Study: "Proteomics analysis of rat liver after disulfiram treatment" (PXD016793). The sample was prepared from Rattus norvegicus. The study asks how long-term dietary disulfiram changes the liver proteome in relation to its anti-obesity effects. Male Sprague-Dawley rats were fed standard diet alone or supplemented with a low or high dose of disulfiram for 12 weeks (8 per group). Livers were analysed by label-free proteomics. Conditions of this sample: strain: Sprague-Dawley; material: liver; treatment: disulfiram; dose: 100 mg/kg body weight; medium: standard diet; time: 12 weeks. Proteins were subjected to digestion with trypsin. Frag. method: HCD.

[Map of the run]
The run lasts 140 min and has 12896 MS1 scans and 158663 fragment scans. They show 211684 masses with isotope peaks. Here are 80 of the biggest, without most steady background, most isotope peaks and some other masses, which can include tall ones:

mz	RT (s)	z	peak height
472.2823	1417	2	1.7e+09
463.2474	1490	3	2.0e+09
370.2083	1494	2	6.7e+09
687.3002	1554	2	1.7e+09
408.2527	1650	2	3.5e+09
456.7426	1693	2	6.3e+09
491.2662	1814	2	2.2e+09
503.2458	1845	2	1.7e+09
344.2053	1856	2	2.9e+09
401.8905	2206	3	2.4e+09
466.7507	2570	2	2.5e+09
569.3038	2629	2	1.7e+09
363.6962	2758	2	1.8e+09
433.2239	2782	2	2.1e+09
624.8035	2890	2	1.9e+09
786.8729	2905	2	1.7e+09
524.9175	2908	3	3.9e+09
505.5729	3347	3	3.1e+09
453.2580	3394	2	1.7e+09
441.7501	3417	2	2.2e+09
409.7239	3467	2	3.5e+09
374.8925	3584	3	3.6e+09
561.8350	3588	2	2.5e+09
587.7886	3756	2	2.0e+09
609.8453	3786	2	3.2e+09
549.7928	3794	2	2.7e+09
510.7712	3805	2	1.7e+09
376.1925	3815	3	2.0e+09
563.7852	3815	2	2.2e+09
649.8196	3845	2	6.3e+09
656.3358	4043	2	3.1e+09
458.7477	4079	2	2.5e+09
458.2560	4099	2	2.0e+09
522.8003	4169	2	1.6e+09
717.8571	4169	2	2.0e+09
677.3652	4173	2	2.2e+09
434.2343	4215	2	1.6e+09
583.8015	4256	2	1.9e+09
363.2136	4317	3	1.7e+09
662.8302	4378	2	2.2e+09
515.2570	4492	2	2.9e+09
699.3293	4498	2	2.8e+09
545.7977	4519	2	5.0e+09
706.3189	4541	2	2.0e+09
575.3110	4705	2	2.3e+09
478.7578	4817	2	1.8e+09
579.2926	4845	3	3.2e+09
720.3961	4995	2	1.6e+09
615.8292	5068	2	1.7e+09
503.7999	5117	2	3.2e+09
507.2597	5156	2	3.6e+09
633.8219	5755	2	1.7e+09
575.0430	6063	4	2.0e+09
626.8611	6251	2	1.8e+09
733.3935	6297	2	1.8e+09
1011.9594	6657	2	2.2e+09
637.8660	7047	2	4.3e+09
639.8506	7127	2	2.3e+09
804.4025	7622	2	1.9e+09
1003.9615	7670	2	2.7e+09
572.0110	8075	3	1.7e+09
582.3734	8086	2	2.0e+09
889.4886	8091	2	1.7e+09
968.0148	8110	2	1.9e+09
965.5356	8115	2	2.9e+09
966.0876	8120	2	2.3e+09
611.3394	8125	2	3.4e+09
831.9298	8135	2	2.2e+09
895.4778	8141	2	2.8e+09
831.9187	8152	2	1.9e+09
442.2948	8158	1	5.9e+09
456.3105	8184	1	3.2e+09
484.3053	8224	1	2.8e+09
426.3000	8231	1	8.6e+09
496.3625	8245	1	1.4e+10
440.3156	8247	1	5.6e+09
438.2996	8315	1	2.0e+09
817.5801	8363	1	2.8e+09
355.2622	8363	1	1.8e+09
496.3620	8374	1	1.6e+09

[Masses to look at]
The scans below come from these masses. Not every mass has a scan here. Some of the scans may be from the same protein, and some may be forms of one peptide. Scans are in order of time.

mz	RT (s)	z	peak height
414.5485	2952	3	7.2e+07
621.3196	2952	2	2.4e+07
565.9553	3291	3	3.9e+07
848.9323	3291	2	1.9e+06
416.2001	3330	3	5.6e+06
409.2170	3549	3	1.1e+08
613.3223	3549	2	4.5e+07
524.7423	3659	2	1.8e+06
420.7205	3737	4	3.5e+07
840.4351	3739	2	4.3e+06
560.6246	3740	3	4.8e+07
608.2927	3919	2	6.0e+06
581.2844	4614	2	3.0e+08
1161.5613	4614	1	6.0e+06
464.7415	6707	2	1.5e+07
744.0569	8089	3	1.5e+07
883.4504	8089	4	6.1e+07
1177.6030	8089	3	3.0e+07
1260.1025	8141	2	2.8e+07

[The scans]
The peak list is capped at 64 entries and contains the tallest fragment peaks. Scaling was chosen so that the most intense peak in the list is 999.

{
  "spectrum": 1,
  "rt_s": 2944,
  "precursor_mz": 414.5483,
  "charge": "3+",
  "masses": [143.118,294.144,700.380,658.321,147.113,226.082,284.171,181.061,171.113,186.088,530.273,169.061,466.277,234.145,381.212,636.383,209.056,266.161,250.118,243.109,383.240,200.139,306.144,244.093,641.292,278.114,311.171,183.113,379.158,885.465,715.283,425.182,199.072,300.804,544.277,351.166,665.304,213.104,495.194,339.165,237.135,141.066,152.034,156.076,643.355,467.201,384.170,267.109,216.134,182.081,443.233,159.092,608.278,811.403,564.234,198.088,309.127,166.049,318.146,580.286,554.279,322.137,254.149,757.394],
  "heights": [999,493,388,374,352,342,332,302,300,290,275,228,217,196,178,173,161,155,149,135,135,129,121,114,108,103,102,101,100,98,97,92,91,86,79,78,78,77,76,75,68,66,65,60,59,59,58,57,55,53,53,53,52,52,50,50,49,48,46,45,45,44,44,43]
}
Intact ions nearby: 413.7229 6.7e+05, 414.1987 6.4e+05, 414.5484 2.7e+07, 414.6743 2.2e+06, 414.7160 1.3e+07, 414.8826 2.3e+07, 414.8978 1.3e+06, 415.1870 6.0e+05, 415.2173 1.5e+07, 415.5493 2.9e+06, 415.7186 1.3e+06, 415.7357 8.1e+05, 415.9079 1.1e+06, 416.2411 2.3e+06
First choice: ENLGQGIM[Oxidation]VHK
Est. probability: 0.99
Other contenders: none
From: Epoxide hydrolase 1 (Ephx1, P07687)
Peak labels: y(1)+ +K (147.113) | y(2)+ +H (284.171) | y(3)+ +V (383.240) | y(4)+ +M[Oxidation] (530.273) | y(5)+ +I (643.355) | y(6)+ +G (700.380) | y(8)+ +GQ (885.465) | y(8)++ (443.233) | b(2)+ +EN (244.093) | y(2)-H2O+ (266.161) | y(4)-CH4SO+ (466.277) | y(6)-CH4SO+ (636.383) | y(7)-NH3+ (811.403) | b(2)-H2O+ (226.082) | b(3)-H2O+ (339.165) | internal GQG (243.109) | internal GIM[Oxidation] (318.146) | internal M[Oxidation]VH (384.170)

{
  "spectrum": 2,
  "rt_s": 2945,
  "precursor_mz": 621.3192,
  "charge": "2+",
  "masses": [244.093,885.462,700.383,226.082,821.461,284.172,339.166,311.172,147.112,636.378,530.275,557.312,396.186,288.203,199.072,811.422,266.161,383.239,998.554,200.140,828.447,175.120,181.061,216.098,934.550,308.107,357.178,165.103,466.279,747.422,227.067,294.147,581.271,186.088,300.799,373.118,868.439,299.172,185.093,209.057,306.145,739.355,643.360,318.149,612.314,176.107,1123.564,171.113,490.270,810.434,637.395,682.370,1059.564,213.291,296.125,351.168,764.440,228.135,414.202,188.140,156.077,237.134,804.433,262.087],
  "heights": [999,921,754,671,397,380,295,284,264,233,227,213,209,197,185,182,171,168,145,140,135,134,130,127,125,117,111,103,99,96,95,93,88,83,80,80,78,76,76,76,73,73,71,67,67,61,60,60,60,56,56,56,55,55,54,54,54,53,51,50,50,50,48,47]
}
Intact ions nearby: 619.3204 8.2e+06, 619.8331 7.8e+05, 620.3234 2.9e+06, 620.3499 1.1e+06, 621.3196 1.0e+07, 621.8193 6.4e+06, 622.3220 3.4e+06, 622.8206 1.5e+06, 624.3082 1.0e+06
The same neutral mass as scan 1, in a different charge state and at about the same time. Shared peaks include scan 1's b(2)+, y(1)+, y(2)+, y(3)+, y(4)+, y(5)+, y(6)+ and y(8)+.
First choice: ENLGQGIM[Oxidation]VHK
Est. probability: 0.99
Other contenders: none
From: Epoxide hydrolase 1 (Ephx1, P07687)
Peak labels: y(1)+ +K (147.112) | y(2)+ +H (284.172) | y(3)+ +V (383.239) | y(4)+ +M[Oxidation] (530.275) | y(5)+ +I (643.360) | y(6)+ +G (700.383) | y(7)+ +Q (828.447) | y(8)+ +G (885.462) | y(9)+ +L (998.554) | b(2)+ +EN (244.093) | b(3)+ +L (357.178) | b(4)+ +G (414.202) | y(2)-H2O+ (266.161) | y(4)-CH4SO+ (466.279) | y(7)-CH4SO+ (764.440) | y(7)-NH3+ (811.422) | y(8)-CH4SO+ (821.461) | y(8)-NH3+ (868.439) | y(9)-CH4SO+ (934.550) | b(2)-H2O+ (226.082) | b(2)-NH3+ (227.067) | b(3)-H2O+ (339.166) | b(4)-H2O+ (396.186) | b(6)-H2O+ (581.271) | a(2)+ (216.098) | p-H2O++ (612.314) | internal LG (171.113) | internal GQ (186.088) | internal NL-CO (200.140) | internal NL (228.135) | internal VH (237.134) | internal LGQ (299.172) | internal GIM[Oxidation] (318.149)

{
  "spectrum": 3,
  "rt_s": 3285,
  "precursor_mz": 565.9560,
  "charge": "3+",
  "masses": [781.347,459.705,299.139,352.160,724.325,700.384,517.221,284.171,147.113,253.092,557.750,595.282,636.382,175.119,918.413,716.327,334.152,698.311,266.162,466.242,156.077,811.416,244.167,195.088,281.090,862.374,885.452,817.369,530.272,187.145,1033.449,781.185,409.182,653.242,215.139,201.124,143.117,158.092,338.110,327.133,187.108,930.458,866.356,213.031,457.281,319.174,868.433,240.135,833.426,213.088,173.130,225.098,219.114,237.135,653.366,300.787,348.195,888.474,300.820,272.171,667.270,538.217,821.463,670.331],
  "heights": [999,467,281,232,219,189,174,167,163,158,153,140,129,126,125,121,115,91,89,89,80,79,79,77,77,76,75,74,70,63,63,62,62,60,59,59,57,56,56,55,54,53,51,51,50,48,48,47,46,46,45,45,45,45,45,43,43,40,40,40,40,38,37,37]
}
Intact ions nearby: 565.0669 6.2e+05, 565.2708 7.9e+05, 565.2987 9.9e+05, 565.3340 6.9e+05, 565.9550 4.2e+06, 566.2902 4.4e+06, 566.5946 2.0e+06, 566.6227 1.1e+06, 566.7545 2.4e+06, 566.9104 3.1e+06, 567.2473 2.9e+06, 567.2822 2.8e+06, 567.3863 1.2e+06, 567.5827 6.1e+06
Compared with scan 2, this peptide measures about 454.22 Da heavier. Shared peaks include that scan's y(1)+, y(2)+, y(4)+, y(6)+ and y(8)+. Moved by the same mass: that scan's b(2)+ to 698.311 (b(5)+ here), b(4)+ to 868.433 (b(7)+ here).
First choice: YYKENLGQGIM[Oxidation]VHK
Est. probability: 0.99
Other contenders: none
From: Epoxide hydrolase 1 (Ephx1, P07687)
Peak labels: y(1)+ +K (147.113) | y(2)+ +H (284.171) | y(4)+ +M[Oxidation]V (530.272) | y(6)+ +GI (700.384) | y(8)+ +GQ (885.452) | b(2)+ +YY (327.133) | b(5)+ +KEN (698.311) | b(7)+ +LG (868.433) | y(2)-H2O+ (266.162) | y(6)-CH4SO+ (636.382) | y(7)-NH3+ (811.416) | y(8)-CH4SO+ (821.463) | b(3)-H2O++ (219.114) | a(2)+ (299.139)

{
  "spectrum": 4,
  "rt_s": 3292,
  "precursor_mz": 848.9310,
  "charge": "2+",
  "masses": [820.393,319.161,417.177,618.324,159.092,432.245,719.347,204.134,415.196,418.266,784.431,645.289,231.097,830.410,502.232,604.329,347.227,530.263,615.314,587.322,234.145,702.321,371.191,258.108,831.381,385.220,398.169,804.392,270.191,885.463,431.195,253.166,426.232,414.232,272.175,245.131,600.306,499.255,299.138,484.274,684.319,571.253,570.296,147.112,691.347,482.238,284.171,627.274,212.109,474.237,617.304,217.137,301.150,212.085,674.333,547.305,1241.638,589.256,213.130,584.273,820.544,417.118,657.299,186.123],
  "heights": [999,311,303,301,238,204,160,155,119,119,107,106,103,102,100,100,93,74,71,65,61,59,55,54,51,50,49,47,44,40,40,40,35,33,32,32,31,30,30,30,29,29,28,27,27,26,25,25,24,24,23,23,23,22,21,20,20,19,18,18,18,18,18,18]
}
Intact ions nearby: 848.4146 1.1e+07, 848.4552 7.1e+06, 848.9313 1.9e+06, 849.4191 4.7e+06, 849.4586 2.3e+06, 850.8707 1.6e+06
First choice: YYKENLGQGIM[Oxidation]VHK as its M+1 isotope
Est. probability: 0.60
Other contenders: none
From: Epoxide hydrolase 1 (Ephx1, P07687), if the peptide is right
Peak labels: y(1)+ +K (147.112) | y(2)+ +H (284.171) | y(8)+ (885.463) | y(11)+ +ENL (1241.638) | b(4)+ (584.273) | a(2)+ (299.138)

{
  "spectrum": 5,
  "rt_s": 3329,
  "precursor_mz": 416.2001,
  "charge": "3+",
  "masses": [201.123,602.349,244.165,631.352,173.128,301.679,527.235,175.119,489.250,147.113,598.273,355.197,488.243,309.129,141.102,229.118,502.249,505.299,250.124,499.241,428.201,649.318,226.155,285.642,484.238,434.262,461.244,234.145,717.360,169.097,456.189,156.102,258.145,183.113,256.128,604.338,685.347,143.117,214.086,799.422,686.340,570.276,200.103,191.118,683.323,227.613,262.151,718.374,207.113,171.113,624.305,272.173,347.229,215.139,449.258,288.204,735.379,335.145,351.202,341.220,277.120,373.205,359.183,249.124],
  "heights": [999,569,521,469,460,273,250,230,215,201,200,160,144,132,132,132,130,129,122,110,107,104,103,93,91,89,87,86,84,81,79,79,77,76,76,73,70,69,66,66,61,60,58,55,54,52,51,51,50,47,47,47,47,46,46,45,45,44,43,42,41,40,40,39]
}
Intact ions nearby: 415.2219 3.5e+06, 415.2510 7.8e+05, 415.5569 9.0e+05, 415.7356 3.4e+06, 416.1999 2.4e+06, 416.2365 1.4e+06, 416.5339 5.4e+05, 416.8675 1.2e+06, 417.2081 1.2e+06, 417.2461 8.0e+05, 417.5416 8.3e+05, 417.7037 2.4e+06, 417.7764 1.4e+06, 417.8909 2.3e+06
First choice: GGH[Carbamidomethyl]FAAFEEPK
Est. probability: 0.50
Other contenders: [Carbamidomethyl]-GGHFAAFEEPK, 0.20
The site of the modification is ambiguous.
From: Epoxide hydrolase 1 (Ephx1, P07687), if the peptide is right
Peak labels for the leading candidate: y(1)+ +K (147.113) | y(2)+ +P (244.165) | y(3)+ +E (373.205) | y(4)+ +E (502.249) | y(5)+ +F (649.318) | b(3)+ +GGH[Carbamidomethyl] (309.129) | b(5)+ +FA (527.235) | b(6)+ +A (598.273) | y(2)-H2O+ (226.155) | y(3)-H2O+ (355.197) | y(4)-H2O+ (484.238) | a(5)+ (499.241) | a(6)+ (570.276)

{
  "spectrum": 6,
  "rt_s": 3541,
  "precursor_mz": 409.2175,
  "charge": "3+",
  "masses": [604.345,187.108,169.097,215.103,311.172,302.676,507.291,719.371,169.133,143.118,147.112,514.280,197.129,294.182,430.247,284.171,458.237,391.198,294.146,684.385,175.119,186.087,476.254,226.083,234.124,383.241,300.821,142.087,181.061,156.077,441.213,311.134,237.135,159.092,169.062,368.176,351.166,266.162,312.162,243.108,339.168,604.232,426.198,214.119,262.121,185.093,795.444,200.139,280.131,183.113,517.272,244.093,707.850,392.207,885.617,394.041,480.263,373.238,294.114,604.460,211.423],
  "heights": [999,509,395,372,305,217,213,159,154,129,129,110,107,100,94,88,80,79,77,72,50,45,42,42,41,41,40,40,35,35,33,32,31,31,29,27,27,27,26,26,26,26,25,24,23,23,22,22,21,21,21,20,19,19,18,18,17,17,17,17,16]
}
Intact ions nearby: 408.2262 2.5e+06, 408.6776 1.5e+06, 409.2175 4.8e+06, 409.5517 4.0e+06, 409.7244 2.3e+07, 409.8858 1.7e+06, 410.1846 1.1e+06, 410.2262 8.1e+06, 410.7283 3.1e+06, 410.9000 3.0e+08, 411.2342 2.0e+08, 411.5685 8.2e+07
Relative to scan 1, this peptide measures about 15.99 Da lighter. Recurring here: that scan's b(2)+, y(1)+, y(2)+ and y(3)+. Moved by the same mass: that scan's y(4)+ to 514.280, y(6)+ to 684.385.
First choice: ENLGQGIMVHK
Est. probability: 0.90
Other contenders: none
From: Epoxide hydrolase 1 (Ephx1, P07687)
Peak labels: y(1)+ +K (147.112) | y(2)+ +H (284.171) | y(3)+ +V (383.241) | y(4)+ +M (514.280) | y(6)+ +GI (684.385) | b(2)+ +EN (244.093) | y(2)-H2O+ (266.162) | b(2)-H2O+ (226.083) | b(3)-H2O+ (339.168)

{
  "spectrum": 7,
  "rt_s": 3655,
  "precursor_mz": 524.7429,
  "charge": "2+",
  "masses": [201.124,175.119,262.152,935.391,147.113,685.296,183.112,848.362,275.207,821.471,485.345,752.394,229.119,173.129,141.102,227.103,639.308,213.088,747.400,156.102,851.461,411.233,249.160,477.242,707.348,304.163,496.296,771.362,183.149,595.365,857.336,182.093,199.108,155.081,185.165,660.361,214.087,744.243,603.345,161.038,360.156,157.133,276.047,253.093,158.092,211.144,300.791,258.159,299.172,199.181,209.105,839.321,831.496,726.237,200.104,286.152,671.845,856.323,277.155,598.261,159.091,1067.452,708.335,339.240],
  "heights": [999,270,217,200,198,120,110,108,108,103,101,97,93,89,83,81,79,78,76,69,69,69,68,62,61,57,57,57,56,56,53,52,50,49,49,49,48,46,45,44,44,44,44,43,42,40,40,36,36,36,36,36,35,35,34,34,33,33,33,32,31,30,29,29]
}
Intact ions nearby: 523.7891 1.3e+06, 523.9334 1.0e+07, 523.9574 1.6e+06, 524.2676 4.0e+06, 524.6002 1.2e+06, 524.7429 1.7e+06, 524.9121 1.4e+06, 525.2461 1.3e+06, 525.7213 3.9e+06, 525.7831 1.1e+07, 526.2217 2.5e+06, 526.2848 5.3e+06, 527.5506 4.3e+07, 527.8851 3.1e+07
First choice: ISYSYMER
Est. probability: 0.99
Other contenders: none
From: Epoxide hydrolase 1 (Ephx1, P07687)
Peak labels: y(1)+ +R (175.119) | y(2)+ +E (304.163) | y(4)+ +YM (598.261) | y(5)+ +S (685.296) | y(6)+ +Y (848.362) | y(7)+ +S (935.391) | b(2)+ +IS (201.124) | y(1)-NH3+ (158.092) | y(2)-H2O+ (286.152) | b(2)-H2O+ (183.112) | a(2)+ (173.129)

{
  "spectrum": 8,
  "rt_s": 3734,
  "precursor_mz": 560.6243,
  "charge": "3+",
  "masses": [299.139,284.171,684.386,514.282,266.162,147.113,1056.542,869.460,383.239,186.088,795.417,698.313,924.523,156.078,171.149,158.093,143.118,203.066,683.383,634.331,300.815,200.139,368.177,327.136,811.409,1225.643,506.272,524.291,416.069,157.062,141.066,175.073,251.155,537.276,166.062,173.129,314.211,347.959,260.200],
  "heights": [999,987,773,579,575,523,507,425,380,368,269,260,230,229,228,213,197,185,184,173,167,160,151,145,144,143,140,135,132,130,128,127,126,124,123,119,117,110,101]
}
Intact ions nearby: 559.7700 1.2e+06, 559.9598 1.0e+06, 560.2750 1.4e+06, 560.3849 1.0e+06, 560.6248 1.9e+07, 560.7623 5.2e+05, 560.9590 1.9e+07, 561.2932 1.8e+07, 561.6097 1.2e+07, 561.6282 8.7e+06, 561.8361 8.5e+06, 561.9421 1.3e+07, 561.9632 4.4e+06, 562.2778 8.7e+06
Relative to scan 3, this peptide measures about 16.00 Da lighter. Recurring here: that scan's b(2)+, b(5)+, y(1)+ and y(2)+. Shifted by that mass: that scan's y(4)+ to 514.282, y(6)+ to 684.386, y(8)+ to 869.460.
First choice: YYKENLGQGIMVHK
Est. probability: 0.99
Other contenders: none
From: Epoxide hydrolase 1 (Ephx1, P07687)
Peak labels: y(1)+ +K (147.113) | y(2)+ +H (284.171) | y(3)+ +V (383.239) | y(4)+ +M (514.282) | y(6)+ +GI (684.386) | y(8)+ +GQ (869.460) | y(11)+ +ENL (1225.643) | y(13)+++ +YK (506.272) | b(2)+ +YY (327.136) | b(5)+ +KEN (698.313) | b(6)+ +L (811.409) | y(2)-H2O+ (266.162) | y(7)-NH3+ (795.417) | a(2)+ (299.139) | internal GQ-CO (158.093) | internal GQ (186.088) | internal MVH (368.177)

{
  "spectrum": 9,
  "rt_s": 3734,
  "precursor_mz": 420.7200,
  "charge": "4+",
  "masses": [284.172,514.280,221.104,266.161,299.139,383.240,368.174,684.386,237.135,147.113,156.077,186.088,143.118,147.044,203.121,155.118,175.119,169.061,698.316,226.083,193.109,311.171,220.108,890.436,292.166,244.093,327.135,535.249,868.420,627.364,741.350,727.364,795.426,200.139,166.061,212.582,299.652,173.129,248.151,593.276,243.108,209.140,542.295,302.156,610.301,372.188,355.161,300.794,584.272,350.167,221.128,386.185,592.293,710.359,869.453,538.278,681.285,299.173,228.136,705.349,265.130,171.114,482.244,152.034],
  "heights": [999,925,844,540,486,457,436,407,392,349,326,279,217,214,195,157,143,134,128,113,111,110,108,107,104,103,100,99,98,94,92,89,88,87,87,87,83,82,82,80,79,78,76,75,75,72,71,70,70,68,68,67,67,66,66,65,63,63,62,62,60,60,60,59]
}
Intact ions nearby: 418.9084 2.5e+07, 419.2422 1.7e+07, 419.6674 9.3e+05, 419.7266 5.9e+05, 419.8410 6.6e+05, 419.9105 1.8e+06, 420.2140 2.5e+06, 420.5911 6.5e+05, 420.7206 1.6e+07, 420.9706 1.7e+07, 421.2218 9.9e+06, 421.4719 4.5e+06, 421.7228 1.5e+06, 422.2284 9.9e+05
The same neutral mass as scan 8, at another charge and at about the same time. Recurring here: scan 8's b(2)+, b(5)+, y(1)+, y(2)+, y(3)+, y(4)+ and y(6)+.
First choice: YYKENLGQGIMVHK
Est. probability: 0.99
Other contenders: none
From: Epoxide hydrolase 1 (Ephx1, P07687)
Peak labels: y(1)+ +K (147.113) | y(2)+ +H (284.172) | y(3)+ +V (383.240) | y(4)+ +M (514.280) | y(5)+ +I (627.364) | y(6)+ +G (684.386) | b(2)+ +YY (327.135) | b(4)+ +KE (584.272) | b(5)+ +N (698.316) | b(7)+ +LG (868.420) | y(2)-H2O+ (266.161) | b(5)-NH3+ (681.285) | a(2)+ (299.139) | internal GQG (243.108) | internal LGQ (299.173) | internal GIM (302.156) | internal MVH (368.174) | internal KEN (372.188) | internal YKEN (535.249)

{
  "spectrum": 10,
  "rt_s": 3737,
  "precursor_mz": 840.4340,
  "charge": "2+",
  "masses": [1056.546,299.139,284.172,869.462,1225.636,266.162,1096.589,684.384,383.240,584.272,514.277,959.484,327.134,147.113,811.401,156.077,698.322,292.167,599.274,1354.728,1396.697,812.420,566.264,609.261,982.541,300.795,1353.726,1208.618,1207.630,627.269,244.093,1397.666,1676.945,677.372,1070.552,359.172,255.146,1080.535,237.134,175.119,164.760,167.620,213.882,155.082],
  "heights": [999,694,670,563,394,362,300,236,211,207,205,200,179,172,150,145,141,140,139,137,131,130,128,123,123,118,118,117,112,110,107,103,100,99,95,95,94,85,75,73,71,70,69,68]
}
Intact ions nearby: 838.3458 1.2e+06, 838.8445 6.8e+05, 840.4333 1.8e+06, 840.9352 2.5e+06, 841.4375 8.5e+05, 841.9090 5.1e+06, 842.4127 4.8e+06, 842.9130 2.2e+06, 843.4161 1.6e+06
The same neutral mass as scan 8, in a different charge state and at about the same time. Recurring here: that scan's b(6)+, y(1)+, y(2)+, y(3)+, y(4)+, y(6)+, y(8)+ and y(11)+.
First choice: YYKENLGQGIMVHK
Est. probability: 0.99
Other contenders: none
From: Epoxide hydrolase 1 (Ephx1, P07687)
Peak labels: y(1)+ +K (147.113) | y(2)+ +H (284.172) | y(3)+ +V (383.240) | y(4)+ +M (514.277) | y(6)+ +GI (684.384) | y(8)+ +GQ (869.462) | y(9)+ +L (982.541) | y(10)+ +N (1096.589) | y(11)+ +E (1225.636) | y(12)+ +K (1353.726) | y(12)++ (677.372) | b(2)+ +YY (327.134) | b(4)+ +KE (584.272) | b(5)+ +N (698.322) | b(6)+ +L (811.401) | b(12)+ (1396.697) | y(2)-H2O+ (266.162) | y(11)-H2O+ (1207.630) | y(11)-NH3+ (1208.618) | b(4)-H2O+ (566.264) | a(2)+ (299.139) | internal VH (237.134) | internal EN (244.093) | internal YK (292.167) | y(12)+ M+1 (1354.728)

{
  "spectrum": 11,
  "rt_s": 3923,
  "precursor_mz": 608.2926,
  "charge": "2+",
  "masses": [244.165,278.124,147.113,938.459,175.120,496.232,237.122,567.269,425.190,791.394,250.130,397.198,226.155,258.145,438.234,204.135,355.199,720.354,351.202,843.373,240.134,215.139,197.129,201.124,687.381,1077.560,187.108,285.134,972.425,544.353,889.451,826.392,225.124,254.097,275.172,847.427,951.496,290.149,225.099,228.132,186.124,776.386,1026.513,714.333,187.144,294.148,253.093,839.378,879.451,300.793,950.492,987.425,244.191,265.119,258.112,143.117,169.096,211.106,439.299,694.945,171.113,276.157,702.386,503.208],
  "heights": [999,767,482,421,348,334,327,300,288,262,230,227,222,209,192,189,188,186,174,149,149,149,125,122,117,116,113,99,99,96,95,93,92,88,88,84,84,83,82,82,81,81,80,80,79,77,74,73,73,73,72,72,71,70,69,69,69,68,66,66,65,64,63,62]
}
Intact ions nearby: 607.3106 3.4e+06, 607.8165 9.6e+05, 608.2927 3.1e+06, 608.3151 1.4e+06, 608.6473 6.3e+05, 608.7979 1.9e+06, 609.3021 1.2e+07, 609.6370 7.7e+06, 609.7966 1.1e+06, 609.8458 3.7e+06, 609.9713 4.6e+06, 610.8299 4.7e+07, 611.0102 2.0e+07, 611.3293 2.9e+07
First choice: [Delta:H(2)C(2)]-GGHFAAFEEPK
Est. probability: 0.85
Other contenders: none
From: Epoxide hydrolase 1 (Ephx1, P07687)
Peak labels: y(1)+ +K (147.113) | y(2)+ +P (244.165) | y(6)+ (720.354) | y(7)+ +A (791.394) | y(8)+ +F (938.459) | b(3)+ +[Delta:H(2)C(2)]-GGH (278.124) | b(4)+ +F (425.190) | b(5)+ +A (496.232) | b(6)+ +A (567.269) | b(7)+ +F (714.333) | b(8)+ +E (843.373) | b(9)+ +E (972.425) | y(2)-H2O+ (226.155) | y(3)-H2O+ (355.199) | a(3)+ (250.130) | a(4)+ (397.198) | internal HF (285.134) | internal FAA (290.149) | internal FEEP (503.208)

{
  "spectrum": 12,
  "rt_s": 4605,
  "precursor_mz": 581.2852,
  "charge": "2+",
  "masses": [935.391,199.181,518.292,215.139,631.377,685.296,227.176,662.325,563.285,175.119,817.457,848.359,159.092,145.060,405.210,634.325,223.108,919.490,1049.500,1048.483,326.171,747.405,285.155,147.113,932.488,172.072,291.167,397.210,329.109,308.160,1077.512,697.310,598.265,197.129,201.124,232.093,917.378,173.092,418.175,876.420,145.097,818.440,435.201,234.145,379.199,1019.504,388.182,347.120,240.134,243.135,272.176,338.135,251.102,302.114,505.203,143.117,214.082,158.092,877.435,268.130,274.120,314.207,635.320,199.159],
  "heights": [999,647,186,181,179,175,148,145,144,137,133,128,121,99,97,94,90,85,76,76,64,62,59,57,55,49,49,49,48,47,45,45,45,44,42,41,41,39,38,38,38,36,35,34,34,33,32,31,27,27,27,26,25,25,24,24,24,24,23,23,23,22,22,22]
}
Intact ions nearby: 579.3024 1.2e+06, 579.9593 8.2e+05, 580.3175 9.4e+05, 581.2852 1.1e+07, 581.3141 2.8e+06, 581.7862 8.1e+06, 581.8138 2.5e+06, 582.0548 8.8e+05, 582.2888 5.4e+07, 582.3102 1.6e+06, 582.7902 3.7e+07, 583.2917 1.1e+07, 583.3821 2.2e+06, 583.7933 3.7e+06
Compared with scan 7, the neutral mass is about 113.08 Da heavier. Shared peaks include scan 7's y(1)+, y(4)+, y(5)+, y(6)+ and y(7)+. Shifted by that mass: scan 7's b(2)+ to 314.207 (b(3)+ here).
First choice: LISYSYMER
Est. probability: 0.99
Other contenders: none
From: Epoxide hydrolase 1 (Ephx1, P07687)
Peak labels: y(1)+ +R (175.119) | y(3)+ +ME (435.201) | y(4)+ +Y (598.265) | y(5)+ +S (685.296) | y(6)+ +Y (848.359) | y(7)+ +S (935.391) | y(8)+ +I (1048.483) | b(2)+ +LI (227.176) | b(3)+ +S (314.207) | y(1)-NH3+ (158.092) | y(3)-NH3+ (418.175) | y(7)-H2O+ (917.378) | a(2)+ (199.181) | internal IS (201.124) | internal SY-CO (223.108) | internal SY (251.102) | internal SYS (338.135)
Apparently also in the isolation window: EITALAPSTMK (2+, m/z 581.31): y(1)+ (147.113) | b(2)+ (243.135) | y(3)+ (379.199) | y(5)+ (563.285) | y(6)+ (634.325) | y(7)+ (747.405) | y(8)+ (818.440) | y(9)+ (919.490)

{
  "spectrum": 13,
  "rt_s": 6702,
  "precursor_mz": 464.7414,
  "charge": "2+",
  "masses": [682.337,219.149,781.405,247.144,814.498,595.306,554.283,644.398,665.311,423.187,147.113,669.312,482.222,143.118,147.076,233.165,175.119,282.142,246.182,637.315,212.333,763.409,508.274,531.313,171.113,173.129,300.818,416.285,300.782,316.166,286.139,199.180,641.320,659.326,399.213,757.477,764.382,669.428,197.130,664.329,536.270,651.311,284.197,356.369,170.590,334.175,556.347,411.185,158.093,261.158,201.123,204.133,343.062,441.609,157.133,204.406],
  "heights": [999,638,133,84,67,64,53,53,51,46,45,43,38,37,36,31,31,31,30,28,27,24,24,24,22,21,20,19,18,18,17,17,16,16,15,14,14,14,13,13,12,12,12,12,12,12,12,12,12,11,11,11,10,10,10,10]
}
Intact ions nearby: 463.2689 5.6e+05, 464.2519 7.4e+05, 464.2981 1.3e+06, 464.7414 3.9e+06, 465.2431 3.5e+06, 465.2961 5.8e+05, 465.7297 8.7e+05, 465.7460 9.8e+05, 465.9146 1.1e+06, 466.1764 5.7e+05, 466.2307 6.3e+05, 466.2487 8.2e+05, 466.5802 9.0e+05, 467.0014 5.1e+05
First choice: FVSLAELQ, carrying a sodium ion in place of a proton (+21.982 Da) at an undetermined site
Est. probability: 0.90
Other contenders: none
From: Epoxide hydrolase 1 (Ephx1, P07687)
Peak labels: y(1)+ +Q (147.076) | y(3)+ +E[Cation:Na]L (411.185) | y(4)+ +A (482.222) | y(5)+ +L (595.306) | y(6)+ +S (682.337) | y(7)+ +V (781.405) | b(2)+ +FV (247.144) | b(3)+ +S (334.175) | y(6)-H2O+ (664.329) | y(6)-NH3+ (665.311) | b(3)-H2O+ (316.166) | b(6)-H2O+ (651.311) | a(2)+ (219.149) | internal SL-CO (173.129) | internal SL (201.123) | internal SLAE[Cation:Na] (423.187)

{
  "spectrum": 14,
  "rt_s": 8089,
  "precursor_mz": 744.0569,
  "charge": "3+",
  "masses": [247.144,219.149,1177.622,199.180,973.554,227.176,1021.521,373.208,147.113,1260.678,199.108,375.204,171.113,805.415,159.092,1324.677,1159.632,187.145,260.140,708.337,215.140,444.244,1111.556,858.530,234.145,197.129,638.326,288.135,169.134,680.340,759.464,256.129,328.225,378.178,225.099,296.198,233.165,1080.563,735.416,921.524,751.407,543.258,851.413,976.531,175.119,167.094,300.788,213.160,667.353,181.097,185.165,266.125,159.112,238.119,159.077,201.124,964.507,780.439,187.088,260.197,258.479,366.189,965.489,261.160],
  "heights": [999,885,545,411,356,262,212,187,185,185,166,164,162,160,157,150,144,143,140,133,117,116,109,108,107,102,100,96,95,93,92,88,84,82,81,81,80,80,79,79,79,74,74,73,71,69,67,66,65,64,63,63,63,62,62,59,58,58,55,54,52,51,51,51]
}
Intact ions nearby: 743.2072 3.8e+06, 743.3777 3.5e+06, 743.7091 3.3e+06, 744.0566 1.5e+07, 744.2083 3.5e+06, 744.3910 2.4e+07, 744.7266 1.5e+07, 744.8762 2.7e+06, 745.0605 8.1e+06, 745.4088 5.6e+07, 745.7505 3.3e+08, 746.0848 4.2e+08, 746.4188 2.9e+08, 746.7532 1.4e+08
First choice: VFVPTGFSAFPSELLH[Carbamidomethyl]APEK
Est. probability: 0.40
Other contenders: none
From: Epoxide hydrolase 1 (Ephx1, P07687), if the peptide is right
Peak labels: y(1)+ +K (147.113) | y(3)+ +PE (373.208) | y(4)+ +A (444.244) | y(5)+ +H[Carbamidomethyl] (638.326) | y(6)+ +L (751.407) | y(9)+ +SEL (1080.563) | y(10)+ +P (1177.622) | y(11)+ +F (1324.677) | b(2)+ +VF (247.144) | a(2)+ (219.149) | internal PTG-H2O (238.119) | internal PTG (256.129)

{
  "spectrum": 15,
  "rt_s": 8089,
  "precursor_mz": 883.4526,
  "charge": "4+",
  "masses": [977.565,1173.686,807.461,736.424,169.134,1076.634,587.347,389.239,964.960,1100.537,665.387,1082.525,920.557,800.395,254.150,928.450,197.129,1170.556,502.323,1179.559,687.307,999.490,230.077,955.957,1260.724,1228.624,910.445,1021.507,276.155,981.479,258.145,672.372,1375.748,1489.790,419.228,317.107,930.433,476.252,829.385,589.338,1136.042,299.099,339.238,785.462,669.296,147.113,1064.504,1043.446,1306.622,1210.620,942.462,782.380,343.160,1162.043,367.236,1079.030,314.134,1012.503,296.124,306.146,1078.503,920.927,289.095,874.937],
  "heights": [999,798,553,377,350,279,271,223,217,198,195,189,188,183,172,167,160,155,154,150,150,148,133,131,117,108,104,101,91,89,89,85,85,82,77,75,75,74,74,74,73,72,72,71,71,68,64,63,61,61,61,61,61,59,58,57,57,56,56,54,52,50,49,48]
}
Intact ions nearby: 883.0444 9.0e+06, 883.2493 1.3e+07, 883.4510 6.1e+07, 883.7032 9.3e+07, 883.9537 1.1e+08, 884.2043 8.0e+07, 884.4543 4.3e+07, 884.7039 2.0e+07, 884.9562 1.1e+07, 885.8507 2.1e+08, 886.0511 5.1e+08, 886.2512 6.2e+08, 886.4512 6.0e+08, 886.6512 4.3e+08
First choice: ESGYLHIQATKPDTVGC[Carbamidomethyl]ALNDSPVGLAAYILEK
Est. probability: 0.99
Other contenders: none
From: Epoxide hydrolase 1 (Ephx1, P07687)
Peak labels: y(1)+ +K (147.113) | y(2)+ +E (276.155) | y(3)+ +L (389.239) | y(4)+ +I (502.323) | y(5)+ +Y (665.387) | y(6)+ +A (736.424) | y(7)+ +A (807.461) | y(9)+ +GL (977.565) | y(10)+ +V (1076.634) | y(11)+ +P (1173.686) | y(11)++ (587.347) | y(12)+ +S (1260.724) | y(13)+ +D (1375.748) | y(14)+ +N (1489.790) | b(6)+ (687.307) | b(7)+ +I (800.395) | b(8)+ +Q (928.450) | b(9)+ +A (999.490) | b(10)+ +T (1100.537) | b(11)+ +K (1228.624) | b(18)++ (964.960) | b(19)++ +L (1021.507) | b(21)++ +ND (1136.042) | b(22)++ +S (1179.559) | y(2)-H2O+ (258.145) | b(6)-H2O+ (669.296) | b(7)-H2O+ (782.380) | b(8)-H2O+ (910.445) | b(9)-H2O+ (981.479) | b(10)-H2O+ (1082.525) | b(11)-H2O+ (1210.620) | b(17)-NH3++ (920.927) | b(18)-H2O++ (955.957) | b(19)-H2O++ (1012.503) | b(22)-H2O++ (1170.556) | internal PV-CO (169.134) | internal PV (197.129) | internal ND (230.077) | internal PVG (254.150) | internal GC[Carbamidomethyl]A (289.095) | internal PDT-H2O (296.124) | internal NDS-H2O (299.099) | internal AAY (306.146) | internal PDT (314.134) | internal NDS (317.107) | internal LND (343.160) | internal PVGL (367.236) | internal LAAY (419.228)

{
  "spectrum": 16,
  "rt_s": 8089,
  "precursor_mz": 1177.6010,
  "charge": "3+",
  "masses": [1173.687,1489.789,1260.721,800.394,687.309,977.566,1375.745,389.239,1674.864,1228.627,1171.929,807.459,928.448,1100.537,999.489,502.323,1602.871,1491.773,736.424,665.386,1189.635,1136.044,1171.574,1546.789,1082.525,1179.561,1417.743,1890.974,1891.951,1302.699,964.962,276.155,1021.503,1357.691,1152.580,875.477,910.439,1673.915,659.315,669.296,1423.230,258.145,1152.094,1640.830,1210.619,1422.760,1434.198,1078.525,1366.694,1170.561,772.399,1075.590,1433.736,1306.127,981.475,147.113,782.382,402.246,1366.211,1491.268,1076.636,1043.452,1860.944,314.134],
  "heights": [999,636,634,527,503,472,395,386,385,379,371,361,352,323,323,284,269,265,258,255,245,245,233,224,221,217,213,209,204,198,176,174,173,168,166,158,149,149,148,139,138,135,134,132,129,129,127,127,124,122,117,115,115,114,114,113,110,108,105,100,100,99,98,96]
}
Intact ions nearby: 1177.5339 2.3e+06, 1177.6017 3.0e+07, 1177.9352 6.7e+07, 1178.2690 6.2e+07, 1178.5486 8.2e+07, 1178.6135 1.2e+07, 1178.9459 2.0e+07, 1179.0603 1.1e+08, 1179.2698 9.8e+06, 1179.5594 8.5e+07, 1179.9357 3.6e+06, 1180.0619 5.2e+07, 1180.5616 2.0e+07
The same neutral mass as scan 15, at another charge and at about the same time. Shared peaks include scan 15's y(6)+, y(7)+, y(9)+, y(10)+, y(11)+, y(12)+, y(13)+ and y(14)+.
First choice: ESGYLHIQATKPDTVGC[Carbamidomethyl]ALNDSPVGLAAYILEK
Est. probability: 0.99
Other contenders: none
From: Epoxide hydrolase 1 (Ephx1, P07687)
Peak labels: y(1)+ +K (147.113) | y(2)+ +E (276.155) | y(3)+ +L (389.239) | y(4)+ +I (502.323) | y(5)+ +Y (665.386) | y(6)+ +A (736.424) | y(7)+ +A (807.459) | y(9)+ +GL (977.566) | y(10)+ +V (1076.636) | y(11)+ +P (1173.687) | y(12)+ +S (1260.721) | y(13)+ +D (1375.745) | y(14)+ +N (1489.789) | y(15)+ +L (1602.871) | y(16)+ +A (1673.915) | y(18)+ +GC[Carbamidomethyl] (1890.974) | y(26)++ (1366.211) | y(28)++ +HI (1491.268) | b(6)+ (687.309) | b(7)+ +I (800.394) | b(8)+ +Q (928.448) | b(9)+ +A (999.489) | b(10)+ +T (1100.537) | b(11)+ +K (1228.627) | b(15)+ (1640.830) | b(18)++ +GC[Carbamidomethyl]A (964.962) | b(19)++ +L (1021.503) | b(20)++ +N (1078.525) | b(21)++ +D (1136.044) | b(22)++ +S (1179.561) | b(25)++ +PVG (1306.127) | y(2)-H2O+ (258.145) | y(26)-NH3++ (1357.691) | b(6)-H2O+ (669.296) | b(7)-H2O+ (782.382) | b(8)-H2O+ (910.439) | b(9)-H2O+ (981.475) | b(10)-H2O+ (1082.525) | b(11)-H2O+ (1210.619) | a(6)+ (659.315) | a(7)+ (772.399) | p-NH3+++ (1171.929) | internal PDT (314.134) | y(28)++ M+1 (1491.773)
Apparently also in the isolation window: MGFC[Carbamidomethyl]SVQEDINSLC[Carbamidomethyl]LTVVQR (2+, m/z 1178.56): y(3)+ (402.246) | y(7)+ (875.477) | y(9)+ (1075.590) | y(10)+ (1189.635) | y(12)+ (1417.743) | y(13)+ (1546.789) | y(16)+ (1860.944)

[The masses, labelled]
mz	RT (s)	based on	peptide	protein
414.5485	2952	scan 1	ENLGQGIM[Oxidation]VHK	Ephx1
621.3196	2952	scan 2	ENLGQGIM[Oxidation]VHK	Ephx1
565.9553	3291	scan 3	YYKENLGQGIM[Oxidation]VHK	Ephx1
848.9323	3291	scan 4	YYKENLGQGIM[Oxidation]VHK as its M+1 isotope (uncertain)	Ephx1, if the peptide is right
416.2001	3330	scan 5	GGH[Carbamidomethyl]FAAFEEPK (uncertain)	Ephx1, if the peptide is right
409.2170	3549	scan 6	ENLGQGIMVHK	Ephx1
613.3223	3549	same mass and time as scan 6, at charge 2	ENLGQGIMVHK	Ephx1
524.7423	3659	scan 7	ISYSYMER	Ephx1
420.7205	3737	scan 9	YYKENLGQGIMVHK	Ephx1
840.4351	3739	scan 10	YYKENLGQGIMVHK	Ephx1
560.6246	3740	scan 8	YYKENLGQGIMVHK	Ephx1
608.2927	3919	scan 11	[Delta:H(2)C(2)]-GGHFAAFEEPK	Ephx1
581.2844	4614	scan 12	LISYSYMER	Ephx1
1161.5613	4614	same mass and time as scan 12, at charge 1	LISYSYMER	Ephx1
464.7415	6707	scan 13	FVSLAELQ with a sodium ion in place of a proton (+21.982 Da) (unlocalised)	Ephx1
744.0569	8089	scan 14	VFVPTGFSAFPSELLH[Carbamidomethyl]APEK (only a guess)	Ephx1, if the peptide is right
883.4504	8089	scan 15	ESGYLHIQATKPDTVGC[Carbamidomethyl]ALNDSPVGLAAYILEK	Ephx1
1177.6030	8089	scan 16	ESGYLHIQATKPDTVGC[Carbamidomethyl]ALNDSPVGLAAYILEK	Ephx1
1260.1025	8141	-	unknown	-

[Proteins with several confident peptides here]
- Scans 1, 2, 3, 6, 7, 8, 9, 10, 11, 12, 13, 15 and 16: 7 peptides of Epoxide hydrolase 1 (Ephx1, P07687). These scans cover residues 296-328, 373-386, 420-439 and 448-455 of its 455 residues. Scans 4, 5 and 14 may belong here too.